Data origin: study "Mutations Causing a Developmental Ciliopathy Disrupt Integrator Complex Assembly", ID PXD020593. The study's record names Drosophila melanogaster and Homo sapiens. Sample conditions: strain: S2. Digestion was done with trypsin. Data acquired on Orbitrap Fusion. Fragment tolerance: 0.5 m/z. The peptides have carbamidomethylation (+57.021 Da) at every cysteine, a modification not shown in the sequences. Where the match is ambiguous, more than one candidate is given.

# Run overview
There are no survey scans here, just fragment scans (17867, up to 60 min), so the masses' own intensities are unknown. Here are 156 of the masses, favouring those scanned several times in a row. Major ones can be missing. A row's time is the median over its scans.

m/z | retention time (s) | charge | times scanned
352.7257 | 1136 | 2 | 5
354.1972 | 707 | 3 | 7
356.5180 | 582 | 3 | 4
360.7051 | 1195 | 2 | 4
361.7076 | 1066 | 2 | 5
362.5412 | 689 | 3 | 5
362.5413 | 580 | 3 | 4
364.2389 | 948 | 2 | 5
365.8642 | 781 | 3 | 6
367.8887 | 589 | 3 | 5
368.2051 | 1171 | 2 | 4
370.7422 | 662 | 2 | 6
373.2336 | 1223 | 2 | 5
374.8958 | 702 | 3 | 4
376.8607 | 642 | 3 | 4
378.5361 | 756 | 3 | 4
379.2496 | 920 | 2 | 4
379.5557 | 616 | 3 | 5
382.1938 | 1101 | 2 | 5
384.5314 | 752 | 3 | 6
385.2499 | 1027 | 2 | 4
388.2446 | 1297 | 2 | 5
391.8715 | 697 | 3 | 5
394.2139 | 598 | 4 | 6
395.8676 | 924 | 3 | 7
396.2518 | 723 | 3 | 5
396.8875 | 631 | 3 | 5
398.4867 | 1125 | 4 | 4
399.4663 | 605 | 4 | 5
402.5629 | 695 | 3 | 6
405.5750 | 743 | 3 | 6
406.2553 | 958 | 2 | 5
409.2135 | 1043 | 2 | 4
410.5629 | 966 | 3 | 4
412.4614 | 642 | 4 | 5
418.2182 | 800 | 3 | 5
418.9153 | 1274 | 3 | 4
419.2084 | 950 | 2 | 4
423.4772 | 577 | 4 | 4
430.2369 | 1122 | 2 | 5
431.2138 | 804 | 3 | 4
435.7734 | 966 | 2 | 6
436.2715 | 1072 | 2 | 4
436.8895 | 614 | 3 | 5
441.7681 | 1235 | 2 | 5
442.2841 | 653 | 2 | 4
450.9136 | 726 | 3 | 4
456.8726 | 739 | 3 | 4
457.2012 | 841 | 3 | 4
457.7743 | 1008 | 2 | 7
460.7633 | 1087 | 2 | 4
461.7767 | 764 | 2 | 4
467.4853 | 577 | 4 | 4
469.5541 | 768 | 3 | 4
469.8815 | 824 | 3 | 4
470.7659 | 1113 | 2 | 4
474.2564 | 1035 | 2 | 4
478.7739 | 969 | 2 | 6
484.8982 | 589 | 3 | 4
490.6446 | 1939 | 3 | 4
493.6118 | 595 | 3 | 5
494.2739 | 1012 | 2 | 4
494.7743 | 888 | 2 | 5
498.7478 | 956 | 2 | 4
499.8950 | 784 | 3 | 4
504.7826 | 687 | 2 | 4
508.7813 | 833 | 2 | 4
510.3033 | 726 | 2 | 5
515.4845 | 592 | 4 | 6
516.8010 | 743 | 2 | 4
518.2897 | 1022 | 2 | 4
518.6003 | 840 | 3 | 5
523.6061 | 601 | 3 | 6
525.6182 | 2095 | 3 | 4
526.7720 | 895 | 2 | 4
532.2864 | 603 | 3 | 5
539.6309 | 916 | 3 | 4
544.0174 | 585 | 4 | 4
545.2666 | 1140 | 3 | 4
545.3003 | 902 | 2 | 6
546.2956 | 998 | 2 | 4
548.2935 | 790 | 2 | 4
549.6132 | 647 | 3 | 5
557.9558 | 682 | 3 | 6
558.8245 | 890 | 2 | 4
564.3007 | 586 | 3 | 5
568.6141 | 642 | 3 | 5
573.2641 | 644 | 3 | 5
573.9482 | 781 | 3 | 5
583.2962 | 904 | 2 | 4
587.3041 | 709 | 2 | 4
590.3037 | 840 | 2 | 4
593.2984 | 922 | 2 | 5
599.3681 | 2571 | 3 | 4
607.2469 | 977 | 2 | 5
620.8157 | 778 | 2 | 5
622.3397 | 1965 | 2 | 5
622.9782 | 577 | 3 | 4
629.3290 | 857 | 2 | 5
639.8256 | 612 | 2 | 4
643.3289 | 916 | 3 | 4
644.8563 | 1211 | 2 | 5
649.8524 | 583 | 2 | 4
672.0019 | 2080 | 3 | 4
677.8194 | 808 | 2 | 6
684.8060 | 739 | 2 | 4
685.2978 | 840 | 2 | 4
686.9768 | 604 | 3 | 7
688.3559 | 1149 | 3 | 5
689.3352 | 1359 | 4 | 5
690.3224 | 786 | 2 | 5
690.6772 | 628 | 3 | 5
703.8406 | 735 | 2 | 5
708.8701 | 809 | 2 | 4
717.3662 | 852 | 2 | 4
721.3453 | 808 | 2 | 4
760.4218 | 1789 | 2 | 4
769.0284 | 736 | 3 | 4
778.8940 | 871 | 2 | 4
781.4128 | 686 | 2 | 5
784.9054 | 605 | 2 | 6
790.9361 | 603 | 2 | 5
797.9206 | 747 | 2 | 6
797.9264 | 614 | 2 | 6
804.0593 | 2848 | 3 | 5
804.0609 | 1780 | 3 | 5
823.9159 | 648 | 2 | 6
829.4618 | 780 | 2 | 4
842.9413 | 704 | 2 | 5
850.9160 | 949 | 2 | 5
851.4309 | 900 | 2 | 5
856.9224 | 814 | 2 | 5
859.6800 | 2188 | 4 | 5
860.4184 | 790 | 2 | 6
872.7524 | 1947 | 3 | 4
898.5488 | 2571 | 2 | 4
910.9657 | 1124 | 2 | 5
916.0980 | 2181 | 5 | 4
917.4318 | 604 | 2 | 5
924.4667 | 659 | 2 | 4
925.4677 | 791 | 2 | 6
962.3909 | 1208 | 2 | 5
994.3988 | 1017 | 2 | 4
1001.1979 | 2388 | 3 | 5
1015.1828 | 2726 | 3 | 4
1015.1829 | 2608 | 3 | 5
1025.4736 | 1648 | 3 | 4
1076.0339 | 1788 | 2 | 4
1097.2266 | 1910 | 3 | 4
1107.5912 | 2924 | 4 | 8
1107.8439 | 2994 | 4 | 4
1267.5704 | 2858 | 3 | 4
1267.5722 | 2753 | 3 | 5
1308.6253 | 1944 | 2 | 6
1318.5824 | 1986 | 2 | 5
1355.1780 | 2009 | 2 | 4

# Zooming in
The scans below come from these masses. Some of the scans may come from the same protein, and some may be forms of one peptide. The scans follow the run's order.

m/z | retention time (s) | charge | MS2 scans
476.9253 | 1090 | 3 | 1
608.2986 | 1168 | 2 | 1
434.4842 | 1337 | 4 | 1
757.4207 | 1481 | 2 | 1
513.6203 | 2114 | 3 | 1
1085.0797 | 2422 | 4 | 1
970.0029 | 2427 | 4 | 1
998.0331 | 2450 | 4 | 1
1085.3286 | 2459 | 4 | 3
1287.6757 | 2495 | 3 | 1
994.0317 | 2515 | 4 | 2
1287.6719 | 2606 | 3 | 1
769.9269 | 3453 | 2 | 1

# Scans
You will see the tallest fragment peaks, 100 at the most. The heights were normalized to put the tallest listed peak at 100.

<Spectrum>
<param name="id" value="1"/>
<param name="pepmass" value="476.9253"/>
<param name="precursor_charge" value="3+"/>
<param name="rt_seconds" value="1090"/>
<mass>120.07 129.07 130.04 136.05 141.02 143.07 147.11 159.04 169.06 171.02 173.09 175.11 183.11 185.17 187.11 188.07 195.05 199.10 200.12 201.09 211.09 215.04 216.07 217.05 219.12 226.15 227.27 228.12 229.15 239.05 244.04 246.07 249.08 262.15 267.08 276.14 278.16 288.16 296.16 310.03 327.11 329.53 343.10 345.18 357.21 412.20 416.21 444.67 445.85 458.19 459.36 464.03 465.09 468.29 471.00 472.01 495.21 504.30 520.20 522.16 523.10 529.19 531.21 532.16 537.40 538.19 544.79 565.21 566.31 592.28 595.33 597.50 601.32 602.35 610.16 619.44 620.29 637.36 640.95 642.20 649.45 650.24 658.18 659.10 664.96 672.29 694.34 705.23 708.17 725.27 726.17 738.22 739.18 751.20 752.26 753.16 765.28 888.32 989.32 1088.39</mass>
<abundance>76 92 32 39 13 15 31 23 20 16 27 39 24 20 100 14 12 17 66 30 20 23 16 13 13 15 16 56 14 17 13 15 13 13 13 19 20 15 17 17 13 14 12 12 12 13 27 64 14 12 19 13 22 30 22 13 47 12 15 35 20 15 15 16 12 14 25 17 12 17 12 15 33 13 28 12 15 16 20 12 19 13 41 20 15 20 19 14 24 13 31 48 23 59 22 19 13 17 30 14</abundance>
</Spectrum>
Ion assignments: [(175.11, "y1 +R"), (345.18, "y3 +IG"), (416.21, "y4 +A"), (531.21, "y5 +D"), (694.34, "y6 +Y"), (751.20, "y7 +G"), (888.32, "y8 +H"), (444.67, "y8²⁺"), (989.32, "y9 +T"), (495.21, "y9²⁺"), (544.79, "y10²⁺ +V"), (601.32, "y11²⁺ +I"), (658.18, "y12²⁺ +N"), (228.12, "b2 +IN"), (215.04, "y2-NH3"), (211.09, "b2-NH3"), (200.12, "a2"), (412.20, "a4"), (136.05, "Y immonium"), (752.26, "y7+i")]
Best candidate: INIVTHGYDAIGR - very strong, 99%
Protein: Mediator of RNA polymerase II transcription subunit 17 (MED17, Q9VEC1)

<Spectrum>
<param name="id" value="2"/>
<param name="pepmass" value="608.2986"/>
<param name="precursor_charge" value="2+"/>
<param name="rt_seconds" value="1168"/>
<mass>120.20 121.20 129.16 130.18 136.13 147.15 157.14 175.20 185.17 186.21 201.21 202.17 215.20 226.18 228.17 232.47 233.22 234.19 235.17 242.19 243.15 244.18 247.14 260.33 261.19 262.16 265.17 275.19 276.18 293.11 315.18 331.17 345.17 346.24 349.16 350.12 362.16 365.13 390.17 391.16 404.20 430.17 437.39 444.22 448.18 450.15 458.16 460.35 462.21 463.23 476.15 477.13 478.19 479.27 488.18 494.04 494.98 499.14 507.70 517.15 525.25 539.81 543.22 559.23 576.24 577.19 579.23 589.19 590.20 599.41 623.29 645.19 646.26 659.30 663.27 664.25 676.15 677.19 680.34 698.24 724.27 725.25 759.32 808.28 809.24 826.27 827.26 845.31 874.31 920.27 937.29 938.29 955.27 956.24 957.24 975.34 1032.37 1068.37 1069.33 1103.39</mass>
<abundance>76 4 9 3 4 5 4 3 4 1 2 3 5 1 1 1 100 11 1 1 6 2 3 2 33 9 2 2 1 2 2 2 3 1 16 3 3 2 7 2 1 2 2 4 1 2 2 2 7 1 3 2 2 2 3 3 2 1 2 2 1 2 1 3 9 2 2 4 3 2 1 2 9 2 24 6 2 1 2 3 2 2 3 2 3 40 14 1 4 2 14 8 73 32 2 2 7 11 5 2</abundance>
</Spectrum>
Ion assignments: [(147.15, "y1 +K"), (349.16, "y3 +SD"), (462.21, "y4 +L"), (576.24, "y5 +N"), (663.27, "y6 +S"), (826.27, "y7 +Y"), (955.27, "y8 +E"), (1068.37, "y9 +L"), (261.19, "b2 +FL"), (390.17, "b3 +E"), (129.16, "y1-H2O"), (331.17, "y3-H2O"), (444.22, "y4-H2O"), (559.23, "y5-NH3"), (646.26, "y6-NH3"), (808.28, "y7-H2O"), (809.24, "y7-NH3"), (243.15, "b2-H2O"), (233.22, "a2"), (362.16, "a3"), (937.29, "b8-NH3 or y8-H2O"), (136.13, "Y immonium"), (350.12, "y3+i"), (391.16, "b3+i"), (463.23, "y4+i"), (577.19, "y5+i"), (664.25, "y6+i"), (827.26, "y7+i"), (956.24, "y8+i")]
Best candidate: FLEYSNLSDK - very strong, 99%
Protein: Glutaminyl-peptide cyclotransferase (isoQC, Q86PD7)

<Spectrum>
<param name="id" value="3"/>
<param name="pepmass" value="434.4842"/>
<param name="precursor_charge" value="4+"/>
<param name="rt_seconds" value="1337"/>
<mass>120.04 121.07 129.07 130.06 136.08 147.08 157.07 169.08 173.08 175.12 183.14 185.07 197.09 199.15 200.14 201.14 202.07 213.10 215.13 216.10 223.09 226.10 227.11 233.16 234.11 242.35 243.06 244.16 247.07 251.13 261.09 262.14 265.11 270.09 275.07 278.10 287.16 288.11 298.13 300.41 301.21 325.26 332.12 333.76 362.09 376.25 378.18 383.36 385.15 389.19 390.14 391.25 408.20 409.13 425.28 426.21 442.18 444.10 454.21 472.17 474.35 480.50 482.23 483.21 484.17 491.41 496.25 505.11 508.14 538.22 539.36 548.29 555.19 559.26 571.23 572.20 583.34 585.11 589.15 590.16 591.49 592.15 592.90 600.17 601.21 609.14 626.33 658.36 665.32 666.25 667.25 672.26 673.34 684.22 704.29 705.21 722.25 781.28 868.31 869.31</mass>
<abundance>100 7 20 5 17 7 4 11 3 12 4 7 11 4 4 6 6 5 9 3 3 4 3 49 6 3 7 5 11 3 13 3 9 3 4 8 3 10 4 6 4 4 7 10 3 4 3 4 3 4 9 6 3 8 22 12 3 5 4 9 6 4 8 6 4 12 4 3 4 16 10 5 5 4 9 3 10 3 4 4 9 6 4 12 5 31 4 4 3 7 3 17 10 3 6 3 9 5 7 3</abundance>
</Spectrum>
Ion assignments: [(175.12, "y1 +R"), (288.11, "y2 +L"), (425.28, "y3 +H"), (538.22, "y4 +L"), (333.76, "y5²⁺ +K"), (491.41, "y8²⁺ +LSD"), (261.09, "b2 +FL"), (390.14, "b3 +E"), (482.23, "y8-H2O²⁺"), (233.16, "a2"), (120.04, "F immonium"), (136.08, "Y immonium")]
Best candidate: FLEYSNLSDKLHLR - very strong, 99%
Protein: Glutaminyl-peptide cyclotransferase (isoQC, Q86PD7)

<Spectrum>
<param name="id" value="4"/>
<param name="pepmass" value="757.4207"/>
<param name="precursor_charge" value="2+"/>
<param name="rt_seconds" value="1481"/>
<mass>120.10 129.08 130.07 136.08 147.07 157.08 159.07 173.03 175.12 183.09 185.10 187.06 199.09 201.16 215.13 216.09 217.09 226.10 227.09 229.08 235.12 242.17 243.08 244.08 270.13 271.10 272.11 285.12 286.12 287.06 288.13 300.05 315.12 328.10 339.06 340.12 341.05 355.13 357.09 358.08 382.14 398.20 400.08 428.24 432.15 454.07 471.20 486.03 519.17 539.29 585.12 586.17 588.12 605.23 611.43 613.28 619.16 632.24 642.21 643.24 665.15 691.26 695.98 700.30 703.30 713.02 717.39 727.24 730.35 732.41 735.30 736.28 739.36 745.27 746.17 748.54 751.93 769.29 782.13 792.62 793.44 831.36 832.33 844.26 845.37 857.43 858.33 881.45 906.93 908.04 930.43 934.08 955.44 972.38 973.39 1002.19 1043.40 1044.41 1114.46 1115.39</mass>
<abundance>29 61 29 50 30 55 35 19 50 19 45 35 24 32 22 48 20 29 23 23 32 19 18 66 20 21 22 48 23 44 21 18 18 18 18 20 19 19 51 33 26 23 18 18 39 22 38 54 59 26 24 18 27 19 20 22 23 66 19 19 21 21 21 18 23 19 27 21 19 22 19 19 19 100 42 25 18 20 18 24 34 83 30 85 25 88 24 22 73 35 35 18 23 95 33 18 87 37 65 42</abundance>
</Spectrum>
Ion assignments: [(175.12, "y1 +R"), (432.15, "y4 +GAE"), (519.17, "y5 +S"), (632.24, "y6 +L"), (745.27, "y7 +L"), (844.26, "y8 +V"), (972.38, "y9 +Q"), (1043.40, "y10 +A"), (1114.46, "y11 +A"), (185.10, "b2 +AI"), (272.11, "b3 +S"), (400.08, "b4 +Q"), (471.20, "b5 +A"), (769.29, "b8 +AQV"), (955.44, "y9-NH3"), (382.14, "b4-H2O"), (454.07, "b5-NH3"), (157.08, "a2"), (244.08, "a3"), (748.54, "prec-H2O²⁺"), (746.17, "y7+i"), (845.37, "y8+i"), (973.39, "y9+i"), (1044.41, "y10+i"), (1115.39, "y11+i")]
Best candidate: AISQAAQVLLSGAER - very strong, 99%
Protein: Mediator of RNA polymerase II transcription subunit 17 (MED17, Q9VEC1)

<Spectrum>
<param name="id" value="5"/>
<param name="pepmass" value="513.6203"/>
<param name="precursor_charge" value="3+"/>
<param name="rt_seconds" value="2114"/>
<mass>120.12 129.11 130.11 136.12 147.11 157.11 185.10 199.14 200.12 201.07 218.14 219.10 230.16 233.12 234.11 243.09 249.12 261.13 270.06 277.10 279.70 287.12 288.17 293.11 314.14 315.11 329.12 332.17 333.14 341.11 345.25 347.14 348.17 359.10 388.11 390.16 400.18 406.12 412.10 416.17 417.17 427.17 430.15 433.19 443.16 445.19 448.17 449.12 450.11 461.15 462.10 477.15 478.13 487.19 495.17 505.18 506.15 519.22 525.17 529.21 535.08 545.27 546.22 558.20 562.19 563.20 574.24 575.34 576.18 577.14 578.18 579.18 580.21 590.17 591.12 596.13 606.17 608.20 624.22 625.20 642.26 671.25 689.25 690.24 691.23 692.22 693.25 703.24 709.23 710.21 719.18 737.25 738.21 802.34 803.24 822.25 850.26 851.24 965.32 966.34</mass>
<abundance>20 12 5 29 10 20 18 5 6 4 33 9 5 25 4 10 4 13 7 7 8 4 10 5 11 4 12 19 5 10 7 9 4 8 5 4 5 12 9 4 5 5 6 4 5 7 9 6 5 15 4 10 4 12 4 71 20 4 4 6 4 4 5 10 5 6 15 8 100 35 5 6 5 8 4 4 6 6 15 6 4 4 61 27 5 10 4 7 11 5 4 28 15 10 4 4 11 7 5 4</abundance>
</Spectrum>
Ion assignments: [(147.11, "y1 +K"), (218.14, "y2 +A"), (347.14, "y3 +E"), (448.17, "y4 +T"), (505.18, "y5 +G"), (576.18, "y6 +A"), (689.25, "y7 +L"), (345.25, "y7²⁺"), (802.34, "y8 +L"), (261.13, "b2 +LF"), (332.17, "b3 +A"), (445.19, "b4 +L"), (574.24, "b5 +E"), (737.25, "b6 +Y"), (850.26, "b7 +L"), (129.11, "y1-H2O"), (329.12, "y3-H2O"), (430.15, "y4-H2O"), (487.19, "y5-H2O"), (558.20, "y6-H2O"), (243.09, "b2-H2O"), (314.14, "b3-H2O"), (427.17, "b4-H2O"), (233.12, "a2"), (120.12, "F immonium"), (136.12, "Y immonium"), (506.15, "y5+i"), (575.34, "b5+i"), (577.14, "y6+i"), (690.24, "y7+i"), (738.21, "b6+i"), (803.24, "y8+i"), (851.24, "b7+i")]
Best candidate: LFALEYLLAGTEAK - very strong, 99%
Protein: Glutaminyl-peptide cyclotransferase (isoQC, Q86PD7)

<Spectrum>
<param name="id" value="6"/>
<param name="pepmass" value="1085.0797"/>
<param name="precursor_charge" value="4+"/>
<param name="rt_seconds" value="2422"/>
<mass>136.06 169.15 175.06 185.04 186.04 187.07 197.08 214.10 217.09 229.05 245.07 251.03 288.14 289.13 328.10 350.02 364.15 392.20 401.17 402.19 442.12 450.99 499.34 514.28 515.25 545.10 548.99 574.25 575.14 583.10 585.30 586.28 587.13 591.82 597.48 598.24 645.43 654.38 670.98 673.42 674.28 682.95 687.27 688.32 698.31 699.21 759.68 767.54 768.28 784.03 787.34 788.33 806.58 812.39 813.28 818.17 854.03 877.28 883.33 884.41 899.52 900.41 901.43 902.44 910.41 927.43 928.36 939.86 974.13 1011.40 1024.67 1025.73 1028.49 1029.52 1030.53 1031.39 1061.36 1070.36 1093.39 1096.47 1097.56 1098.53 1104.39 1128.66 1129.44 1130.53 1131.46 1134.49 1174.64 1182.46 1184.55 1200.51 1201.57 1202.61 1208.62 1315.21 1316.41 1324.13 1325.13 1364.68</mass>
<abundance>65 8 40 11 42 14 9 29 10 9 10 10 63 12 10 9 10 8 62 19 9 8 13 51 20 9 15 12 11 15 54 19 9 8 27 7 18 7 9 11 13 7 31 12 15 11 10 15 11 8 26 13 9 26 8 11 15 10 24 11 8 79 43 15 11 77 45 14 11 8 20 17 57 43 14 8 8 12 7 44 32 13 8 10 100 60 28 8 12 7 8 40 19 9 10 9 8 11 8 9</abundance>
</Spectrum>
Ion assignments: [(175.06, "y1 +R"), (288.14, "y2 +I"), (401.17, "y3 +I"), (514.28, "y4 +L"), (585.30, "y5 +A"), (698.31, "y6 +L"), (812.39, "y7 +N"), (927.43, "y8 +D"), (1028.49, "y9 +T"), (1129.44, "y10 +T"), (1200.51, "y11 +A"), (1184.55, "y32³⁺"), (214.10, "b2 +NV"), (674.28, "b6"), (787.34, "b7 +L"), (900.41, "b8 +I"), (499.34, "b9²⁺ +P"), (548.99, "b10²⁺ +V"), (597.48, "b11²⁺ +P"), (670.98, "b12²⁺ +F"), (974.13, "b17²⁺"), (1024.67, "b18²⁺ +T"), (1324.13, "b24²⁺"), (910.41, "y8-NH3"), (1011.40, "y9-NH3"), (1182.46, "y11-H2O"), (1315.21, "b24-H2O²⁺"), (1364.68, "b25-H2O²⁺"), (186.04, "a2"), (883.33, "b24³⁺ or b8-NH3"), (136.06, "Y immonium"), (402.19, "y3+i"), (515.25, "y4+i"), (586.28, "y5+i"), (788.33, "b7+i"), (813.28, "y7+i"), (901.43, "b8+i"), (928.36, "y8+i"), (1029.52, "y9+i"), (1201.57, "y11+i")]
Best candidate: NVPILHLIPVPFPSVWHTPDDNASVIDYATTDNLALIIR - very strong, 99%
Protein: Glutaminyl-peptide cyclotransferase (isoQC, Q86PD7)

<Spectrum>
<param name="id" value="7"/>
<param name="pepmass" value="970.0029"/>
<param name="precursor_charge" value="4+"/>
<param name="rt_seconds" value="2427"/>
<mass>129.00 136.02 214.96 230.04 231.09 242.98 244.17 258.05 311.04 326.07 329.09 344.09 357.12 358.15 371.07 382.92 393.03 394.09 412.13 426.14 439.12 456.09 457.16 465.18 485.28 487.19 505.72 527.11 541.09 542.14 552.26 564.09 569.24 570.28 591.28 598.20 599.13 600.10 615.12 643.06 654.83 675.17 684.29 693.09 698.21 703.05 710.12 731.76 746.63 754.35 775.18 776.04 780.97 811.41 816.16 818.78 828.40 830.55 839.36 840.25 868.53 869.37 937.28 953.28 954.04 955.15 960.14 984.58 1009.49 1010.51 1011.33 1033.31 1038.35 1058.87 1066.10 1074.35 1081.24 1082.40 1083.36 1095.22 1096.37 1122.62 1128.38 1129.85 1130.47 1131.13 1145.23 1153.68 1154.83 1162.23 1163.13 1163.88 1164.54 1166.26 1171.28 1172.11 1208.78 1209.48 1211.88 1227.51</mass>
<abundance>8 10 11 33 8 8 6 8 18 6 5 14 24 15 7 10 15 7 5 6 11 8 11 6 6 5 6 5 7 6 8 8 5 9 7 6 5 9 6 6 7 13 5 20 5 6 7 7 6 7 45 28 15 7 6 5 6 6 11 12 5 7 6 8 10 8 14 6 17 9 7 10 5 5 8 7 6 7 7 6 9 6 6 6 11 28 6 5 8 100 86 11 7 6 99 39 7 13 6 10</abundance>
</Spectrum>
Ion assignments: [(357.12, "y3 +PLK"), (485.28, "y4 +K"), (1096.37, "y9"), (1033.31, "y18²⁺"), (1162.23, "y20²⁺ +PC"), (775.18, "y20³⁺"), (311.04, "b2 +YM(ox)"), (465.18, "b4 +PG"), (564.09, "b5 +V"), (693.09, "b6 +E"), (840.25, "b7 +F"), (953.28, "b8 +L"), (129.00, "y1-H2O"), (675.17, "b6-H2O"), (1164.54, "b11-H2O"), (136.02, "Y immonium")]
Best candidate: YM(ox)PGVEFLGATDSAVPCAM(ox)LLNLAQVLQEQLKPLK - very strong, 98%
Protein: Glutaminyl-peptide cyclotransferase (isoQC, Q86PD7)

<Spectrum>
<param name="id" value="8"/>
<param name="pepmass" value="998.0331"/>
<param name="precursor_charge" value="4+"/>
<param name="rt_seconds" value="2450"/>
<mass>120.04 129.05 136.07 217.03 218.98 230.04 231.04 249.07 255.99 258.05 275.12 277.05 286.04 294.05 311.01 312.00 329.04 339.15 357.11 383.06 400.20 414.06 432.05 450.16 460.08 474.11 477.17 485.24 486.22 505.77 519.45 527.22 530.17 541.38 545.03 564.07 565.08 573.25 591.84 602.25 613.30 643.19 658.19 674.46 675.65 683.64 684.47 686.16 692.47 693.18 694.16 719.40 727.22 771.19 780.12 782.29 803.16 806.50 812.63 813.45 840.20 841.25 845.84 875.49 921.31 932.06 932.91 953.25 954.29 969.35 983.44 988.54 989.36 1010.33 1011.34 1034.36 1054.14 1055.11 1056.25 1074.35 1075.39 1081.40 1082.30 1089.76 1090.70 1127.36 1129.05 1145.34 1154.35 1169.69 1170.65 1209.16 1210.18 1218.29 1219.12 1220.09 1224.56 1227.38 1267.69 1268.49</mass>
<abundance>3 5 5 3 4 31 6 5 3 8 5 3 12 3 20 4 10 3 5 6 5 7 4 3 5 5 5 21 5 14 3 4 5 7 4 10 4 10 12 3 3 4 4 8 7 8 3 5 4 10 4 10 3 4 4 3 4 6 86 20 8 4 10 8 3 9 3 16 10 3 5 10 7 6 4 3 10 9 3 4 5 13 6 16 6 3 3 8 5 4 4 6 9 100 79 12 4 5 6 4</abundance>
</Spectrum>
Against scan 7, the neutral mass is about 112.12 Da heavier. The peaks in common include that scan's b2, b5, b6, b7 and b8. Moved by the same mass, divided by the ion's charge: that scan's y18²⁺ to 1089.76 (y19²⁺ here), y20²⁺ to 1218.29 (y21²⁺ here), y20³⁺ to 812.63 (y21³⁺ here).
Ion assignments: [(275.12, "y2 +KK"), (485.24, "y4 +PL"), (983.44, "y8"), (932.06, "y16²⁺"), (988.54, "y17²⁺ +L"), (1054.14, "y18²⁺ +M"), (1089.76, "y19²⁺ +A"), (1218.29, "y21²⁺ +PC"), (812.63, "y21³⁺"), (1267.69, "y22²⁺ +V"), (311.01, "b2 +YM(ox)"), (564.07, "b5 +PGV"), (693.18, "b6 +E"), (840.20, "b7 +F"), (953.25, "b8 +L"), (1010.33, "b9 +G"), (505.77, "b9²⁺"), (1081.40, "b10 +A"), (591.84, "b11²⁺ +T"), (258.05, "y2-NH3"), (120.04, "F immonium"), (486.22, "y4+i"), (565.08, "b5+i"), (694.16, "b6+i"), (841.25, "b7+i"), (954.29, "b8+i"), (1011.34, "b9+i"), (1082.30, "b10+i")]
Best candidate: YM(ox)PGVEFLGATDSAVPCAMLLNLAQVLQEQLKPLKK - very strong, 99%
Protein: Glutaminyl-peptide cyclotransferase (isoQC, Q86PD7)

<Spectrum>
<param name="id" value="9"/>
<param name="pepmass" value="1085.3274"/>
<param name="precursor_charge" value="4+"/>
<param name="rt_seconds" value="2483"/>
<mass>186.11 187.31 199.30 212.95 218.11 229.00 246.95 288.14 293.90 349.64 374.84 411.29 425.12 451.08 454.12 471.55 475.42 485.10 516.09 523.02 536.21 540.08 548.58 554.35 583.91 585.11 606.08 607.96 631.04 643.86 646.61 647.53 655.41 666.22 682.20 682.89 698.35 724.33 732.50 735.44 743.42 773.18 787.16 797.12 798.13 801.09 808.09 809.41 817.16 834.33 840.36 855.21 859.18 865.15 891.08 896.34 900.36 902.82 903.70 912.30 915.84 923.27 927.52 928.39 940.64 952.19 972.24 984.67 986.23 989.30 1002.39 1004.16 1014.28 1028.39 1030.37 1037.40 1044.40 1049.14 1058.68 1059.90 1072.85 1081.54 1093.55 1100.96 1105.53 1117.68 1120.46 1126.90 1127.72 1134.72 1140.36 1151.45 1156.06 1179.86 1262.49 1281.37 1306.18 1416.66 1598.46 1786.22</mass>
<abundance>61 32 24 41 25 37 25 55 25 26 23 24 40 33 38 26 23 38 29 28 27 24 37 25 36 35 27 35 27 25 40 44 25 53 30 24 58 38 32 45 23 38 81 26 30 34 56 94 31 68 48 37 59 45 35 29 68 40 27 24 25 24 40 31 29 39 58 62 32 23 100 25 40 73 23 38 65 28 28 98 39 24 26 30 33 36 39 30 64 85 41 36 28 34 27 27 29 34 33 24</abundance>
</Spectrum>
Ion assignments: [(288.14, "y2 +IR"), (698.35, "y6"), (349.64, "y6²⁺"), (927.52, "y8 +DN"), (1028.39, "y9 +T"), (1049.14, "y28³⁺"), (1081.54, "y29³⁺ +P"), (787.16, "b7"), (900.36, "b8 +I"), (548.58, "b10²⁺ +PV"), (1072.85, "b19²⁺"), (1281.37, "b23²⁺"), (293.90, "b3-NH3")]
Best candidate: NVPILHLIPVPFPSVWHTPDDN(deam)ASVIDYATTDNLALIIR - very weak, 15% / NVPILHLIPVPFPSVWHTPDDNASVIDYATTDNLALIIR selected as M+1 - very weak, 10% / NVPILHLIPVPFPSVWHTPDDNASVIDYATTDN(deam)LALIIR - very weak, 5%
Protein: Glutaminyl-peptide cyclotransferase (isoQC, Q86PD7), if the peptide is right

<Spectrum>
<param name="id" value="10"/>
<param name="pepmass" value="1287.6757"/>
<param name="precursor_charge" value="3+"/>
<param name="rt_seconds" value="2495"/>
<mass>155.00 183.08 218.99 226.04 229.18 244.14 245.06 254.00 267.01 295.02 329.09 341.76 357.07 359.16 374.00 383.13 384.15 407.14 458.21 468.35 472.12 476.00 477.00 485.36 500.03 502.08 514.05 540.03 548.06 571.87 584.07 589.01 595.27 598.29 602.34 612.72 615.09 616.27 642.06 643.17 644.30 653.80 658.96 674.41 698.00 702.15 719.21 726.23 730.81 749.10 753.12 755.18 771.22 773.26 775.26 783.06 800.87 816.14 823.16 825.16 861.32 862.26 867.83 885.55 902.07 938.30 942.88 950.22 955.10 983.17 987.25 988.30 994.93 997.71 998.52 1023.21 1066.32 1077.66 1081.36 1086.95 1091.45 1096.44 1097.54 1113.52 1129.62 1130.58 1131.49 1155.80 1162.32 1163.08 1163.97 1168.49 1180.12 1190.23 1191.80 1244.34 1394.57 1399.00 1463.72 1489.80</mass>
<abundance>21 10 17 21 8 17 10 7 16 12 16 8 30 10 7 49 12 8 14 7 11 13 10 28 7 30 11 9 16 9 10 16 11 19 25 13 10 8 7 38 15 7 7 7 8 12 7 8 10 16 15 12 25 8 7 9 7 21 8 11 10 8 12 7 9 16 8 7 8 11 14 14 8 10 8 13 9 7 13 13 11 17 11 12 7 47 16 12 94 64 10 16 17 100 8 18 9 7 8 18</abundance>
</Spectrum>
Against scan 7, the neutral mass is about 15.98 Da lighter. The peaks in common include that scan's y3, y4, y9, y20²⁺ and y20³⁺. Moved by the same mass: scan 7's b2 to 295.02, b5 to 548.06.
Ion assignments: [(357.07, "y3 +PLK"), (485.36, "y4 +K"), (598.29, "y5 +L"), (726.23, "y6 +Q"), (1096.44, "y9 +LQE"), (1394.57, "y12 +AQV"), (698.00, "y12²⁺"), (1113.52, "y19²⁺"), (1162.32, "y20²⁺ +P"), (775.26, "y20³⁺"), (1399.00, "y25²⁺"), (295.02, "b2 +YM"), (548.06, "b5 +PGV"), (1489.80, "y13-H2O"), (374.00, "b3-H2O"), (1168.49, "b22-H2O²⁺"), (267.01, "a2"), (1097.54, "y9+i")]
Best candidate: YMPGVEFLGATDSAVPCAM(ox)LLNLAQVLQEQLKPLK - strong, 90%
Protein: Glutaminyl-peptide cyclotransferase (isoQC, Q86PD7)

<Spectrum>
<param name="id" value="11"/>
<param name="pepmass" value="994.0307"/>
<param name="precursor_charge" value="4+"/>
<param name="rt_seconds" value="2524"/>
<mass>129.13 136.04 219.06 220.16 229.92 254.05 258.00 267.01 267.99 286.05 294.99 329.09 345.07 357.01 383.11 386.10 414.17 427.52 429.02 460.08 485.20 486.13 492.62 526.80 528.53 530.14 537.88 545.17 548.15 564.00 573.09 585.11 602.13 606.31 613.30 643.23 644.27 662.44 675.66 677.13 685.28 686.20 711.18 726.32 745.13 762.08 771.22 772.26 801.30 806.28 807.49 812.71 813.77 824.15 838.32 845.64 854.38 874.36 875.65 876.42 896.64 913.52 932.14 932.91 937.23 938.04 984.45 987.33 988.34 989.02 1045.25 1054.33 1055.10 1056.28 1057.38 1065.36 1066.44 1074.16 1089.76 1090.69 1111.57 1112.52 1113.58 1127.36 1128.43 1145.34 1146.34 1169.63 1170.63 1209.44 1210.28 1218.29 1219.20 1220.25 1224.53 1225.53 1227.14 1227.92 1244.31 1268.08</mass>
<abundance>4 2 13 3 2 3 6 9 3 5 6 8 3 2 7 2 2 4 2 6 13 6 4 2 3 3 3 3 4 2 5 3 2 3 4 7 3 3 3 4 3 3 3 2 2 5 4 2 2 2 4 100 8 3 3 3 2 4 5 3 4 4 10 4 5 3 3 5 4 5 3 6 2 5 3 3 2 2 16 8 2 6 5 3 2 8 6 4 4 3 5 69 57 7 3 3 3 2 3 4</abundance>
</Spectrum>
Against scan 8, the neutral mass is about 16.01 Da lighter. The peaks in common include that scan's y4, y16²⁺, y19²⁺, y21²⁺ and y21³⁺. Moved by the same mass: scan 8's b2 to 294.99, b5 to 548.15, b6 to 677.13, b7 to 824.15, b8 to 937.23.
Ion assignments: [(485.20, "y4"), (613.30, "y5 +K"), (854.38, "y7 +QL"), (1111.57, "y9 +QE"), (932.14, "y16²⁺"), (1089.76, "y19²⁺ +AML"), (1218.29, "y21²⁺ +PC"), (812.71, "y21³⁺"), (294.99, "b2 +YM"), (548.15, "b5 +PGV"), (677.13, "b6 +E"), (824.15, "b7 +F"), (937.23, "b8 +L"), (1065.36, "b10 +GA"), (267.01, "a2"), (486.13, "y4+i"), (938.04, "b8+i"), (1066.44, "b10+i")]
Best candidate: YMPGVEFLGATDSAVPCAMLLNLAQVLQEQLKPLKK - very strong, 99%
Protein: Glutaminyl-peptide cyclotransferase (isoQC, Q86PD7)

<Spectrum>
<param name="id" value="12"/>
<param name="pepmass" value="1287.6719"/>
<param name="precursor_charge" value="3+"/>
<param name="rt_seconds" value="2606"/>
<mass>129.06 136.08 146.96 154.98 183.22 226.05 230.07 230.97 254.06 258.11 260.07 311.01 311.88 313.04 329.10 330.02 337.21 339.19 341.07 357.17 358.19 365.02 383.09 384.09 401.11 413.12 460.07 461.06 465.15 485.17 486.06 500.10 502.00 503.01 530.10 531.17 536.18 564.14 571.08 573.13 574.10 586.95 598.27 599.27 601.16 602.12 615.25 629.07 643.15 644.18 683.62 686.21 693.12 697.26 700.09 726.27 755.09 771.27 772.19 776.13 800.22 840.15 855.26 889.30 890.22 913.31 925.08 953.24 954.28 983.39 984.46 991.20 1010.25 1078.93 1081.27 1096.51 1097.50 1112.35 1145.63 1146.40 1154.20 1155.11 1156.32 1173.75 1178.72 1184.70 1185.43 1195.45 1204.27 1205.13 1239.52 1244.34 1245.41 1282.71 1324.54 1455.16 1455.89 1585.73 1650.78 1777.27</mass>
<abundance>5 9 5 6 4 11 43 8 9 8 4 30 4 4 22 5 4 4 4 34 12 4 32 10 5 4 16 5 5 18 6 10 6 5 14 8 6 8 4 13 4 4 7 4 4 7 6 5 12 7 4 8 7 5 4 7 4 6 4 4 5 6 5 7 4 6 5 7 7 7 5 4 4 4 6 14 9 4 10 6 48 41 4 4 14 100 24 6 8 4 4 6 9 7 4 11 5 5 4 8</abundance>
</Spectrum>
The same precursor as scan 10, but 2 min later. A modification may sit on another residue here, which would move the fragments between the two sites. Recurring here: scan 10's y3, y4, y5, y6 and y9.
Ion assignments: [(146.96, "y1 +K"), (260.07, "y2 +L"), (357.17, "y3 +P"), (485.17, "y4 +K"), (598.27, "y5 +L"), (726.27, "y6 +Q"), (983.39, "y8 +QE"), (1096.51, "y9 +L"), (1154.20, "y20²⁺"), (1282.71, "y23²⁺ +SAV"), (1455.16, "y27²⁺"), (1184.70, "y33³⁺"), (311.01, "b2 +YM(ox)"), (465.15, "b4 +PG"), (564.14, "b5 +V"), (693.12, "b6 +E"), (840.15, "b7 +F"), (953.24, "b8 +L"), (1010.25, "b9 +G"), (1081.27, "b10 +A"), (129.06, "y1-H2O"), (339.19, "y3-H2O"), (1324.54, "b25-H2O²⁺"), (1145.63, "y20-NH3²⁺ or y20-H2O²⁺"), (136.08, "Y immonium"), (486.06, "y4+i"), (599.27, "y5+i"), (984.46, "y8+i"), (1097.50, "y9+i")]
Best candidate: YM(ox)PGVEFLGATDSAVPCAMLLNLAQVLQEQLKPLK - very strong, 99%
Protein: Glutaminyl-peptide cyclotransferase (isoQC, Q86PD7)

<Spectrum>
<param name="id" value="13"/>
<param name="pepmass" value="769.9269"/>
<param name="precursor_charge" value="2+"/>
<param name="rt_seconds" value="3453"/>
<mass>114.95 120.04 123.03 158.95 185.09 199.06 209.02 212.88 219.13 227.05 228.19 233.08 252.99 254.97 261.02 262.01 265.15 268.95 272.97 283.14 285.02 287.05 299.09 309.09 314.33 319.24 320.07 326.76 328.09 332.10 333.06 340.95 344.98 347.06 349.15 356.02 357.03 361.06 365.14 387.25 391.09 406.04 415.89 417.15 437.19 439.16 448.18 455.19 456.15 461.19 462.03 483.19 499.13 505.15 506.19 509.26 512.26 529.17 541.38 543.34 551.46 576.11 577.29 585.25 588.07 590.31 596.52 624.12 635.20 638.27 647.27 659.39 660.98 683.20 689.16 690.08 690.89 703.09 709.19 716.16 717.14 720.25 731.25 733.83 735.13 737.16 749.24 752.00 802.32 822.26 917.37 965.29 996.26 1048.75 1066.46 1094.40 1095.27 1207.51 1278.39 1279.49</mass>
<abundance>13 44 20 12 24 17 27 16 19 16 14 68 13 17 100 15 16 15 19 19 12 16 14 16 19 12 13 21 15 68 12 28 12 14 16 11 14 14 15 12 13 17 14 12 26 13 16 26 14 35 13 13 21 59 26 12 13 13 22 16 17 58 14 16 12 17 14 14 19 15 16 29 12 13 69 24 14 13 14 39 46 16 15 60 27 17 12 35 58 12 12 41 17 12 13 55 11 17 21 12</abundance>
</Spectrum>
The same neutral mass as scan 5, at another charge, but 22 min later. Shared peaks include scan 5's b3, b6, y3, y4, y5, y6, y7 and y8.
Ion assignments: [(347.06, "y3 +EAK"), (448.18, "y4 +T"), (505.15, "y5 +G"), (576.11, "y6 +A"), (689.16, "y7 +L"), (802.32, "y8 +L"), (965.29, "y9 +Y"), (483.19, "y9²⁺"), (1094.40, "y10 +E"), (1207.51, "y11 +L"), (261.02, "b2 +LF"), (332.10, "b3 +A"), (737.16, "b6 +LEY"), (233.08, "a2"), (417.15, "a4"), (709.19, "a6"), (120.04, "F immonium"), (506.19, "y5+i"), (577.29, "y6+i"), (690.08, "y7+i"), (1095.27, "y10+i")]
Best candidate: LFALEYLLAGTEAK - very strong, 99%
Protein: Glutaminyl-peptide cyclotransferase (isoQC, Q86PD7)

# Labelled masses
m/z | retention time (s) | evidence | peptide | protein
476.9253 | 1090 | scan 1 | INIVTHGYDAIGR | MED17
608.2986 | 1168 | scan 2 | FLEYSNLSDK | isoQC
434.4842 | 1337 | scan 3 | FLEYSNLSDKLHLR | isoQC
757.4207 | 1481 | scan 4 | AISQAAQVLLSGAER | MED17
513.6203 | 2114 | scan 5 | LFALEYLLAGTEAK | isoQC
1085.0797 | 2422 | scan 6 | NVPILHLIPVPFPSVWHTPDDNASVIDYATTDNLALIIR | isoQC
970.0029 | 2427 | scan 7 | YM(ox)PGVEFLGATDSAVPCAM(ox)LLNLAQVLQEQLKPLK | isoQC
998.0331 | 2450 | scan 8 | YM(ox)PGVEFLGATDSAVPCAMLLNLAQVLQEQLKPLKK | isoQC
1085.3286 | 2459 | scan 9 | NVPILHLIPVPFPSVWHTPDDN(deam)ASVIDYATTDNLALIIR (only a guess) | isoQC, if the peptide is right
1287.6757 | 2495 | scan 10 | YMPGVEFLGATDSAVPCAM(ox)LLNLAQVLQEQLKPLK | isoQC
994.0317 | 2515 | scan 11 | YMPGVEFLGATDSAVPCAMLLNLAQVLQEQLKPLKK | isoQC
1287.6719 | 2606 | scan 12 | YM(ox)PGVEFLGATDSAVPCAMLLNLAQVLQEQLKPLK | isoQC
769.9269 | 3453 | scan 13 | LFALEYLLAGTEAK | isoQC

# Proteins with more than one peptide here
- Scans 1 and 4: 2 peptides of Mediator of RNA polymerase II transcription subunit 17 (MED17, Q9VEC1). These scans cover residues 136-150 and 469-481 of its 642 residues.
- Scans 2, 3, 5, 6, 7, 8, 10, 11, 12 and 13: 6 peptides of Glutaminyl-peptide cyclotransferase (isoQC, Q86PD7). These scans cover residues 52-65, 142-177 and 302-354 of its 354 residues. Scan 9 may belong here too.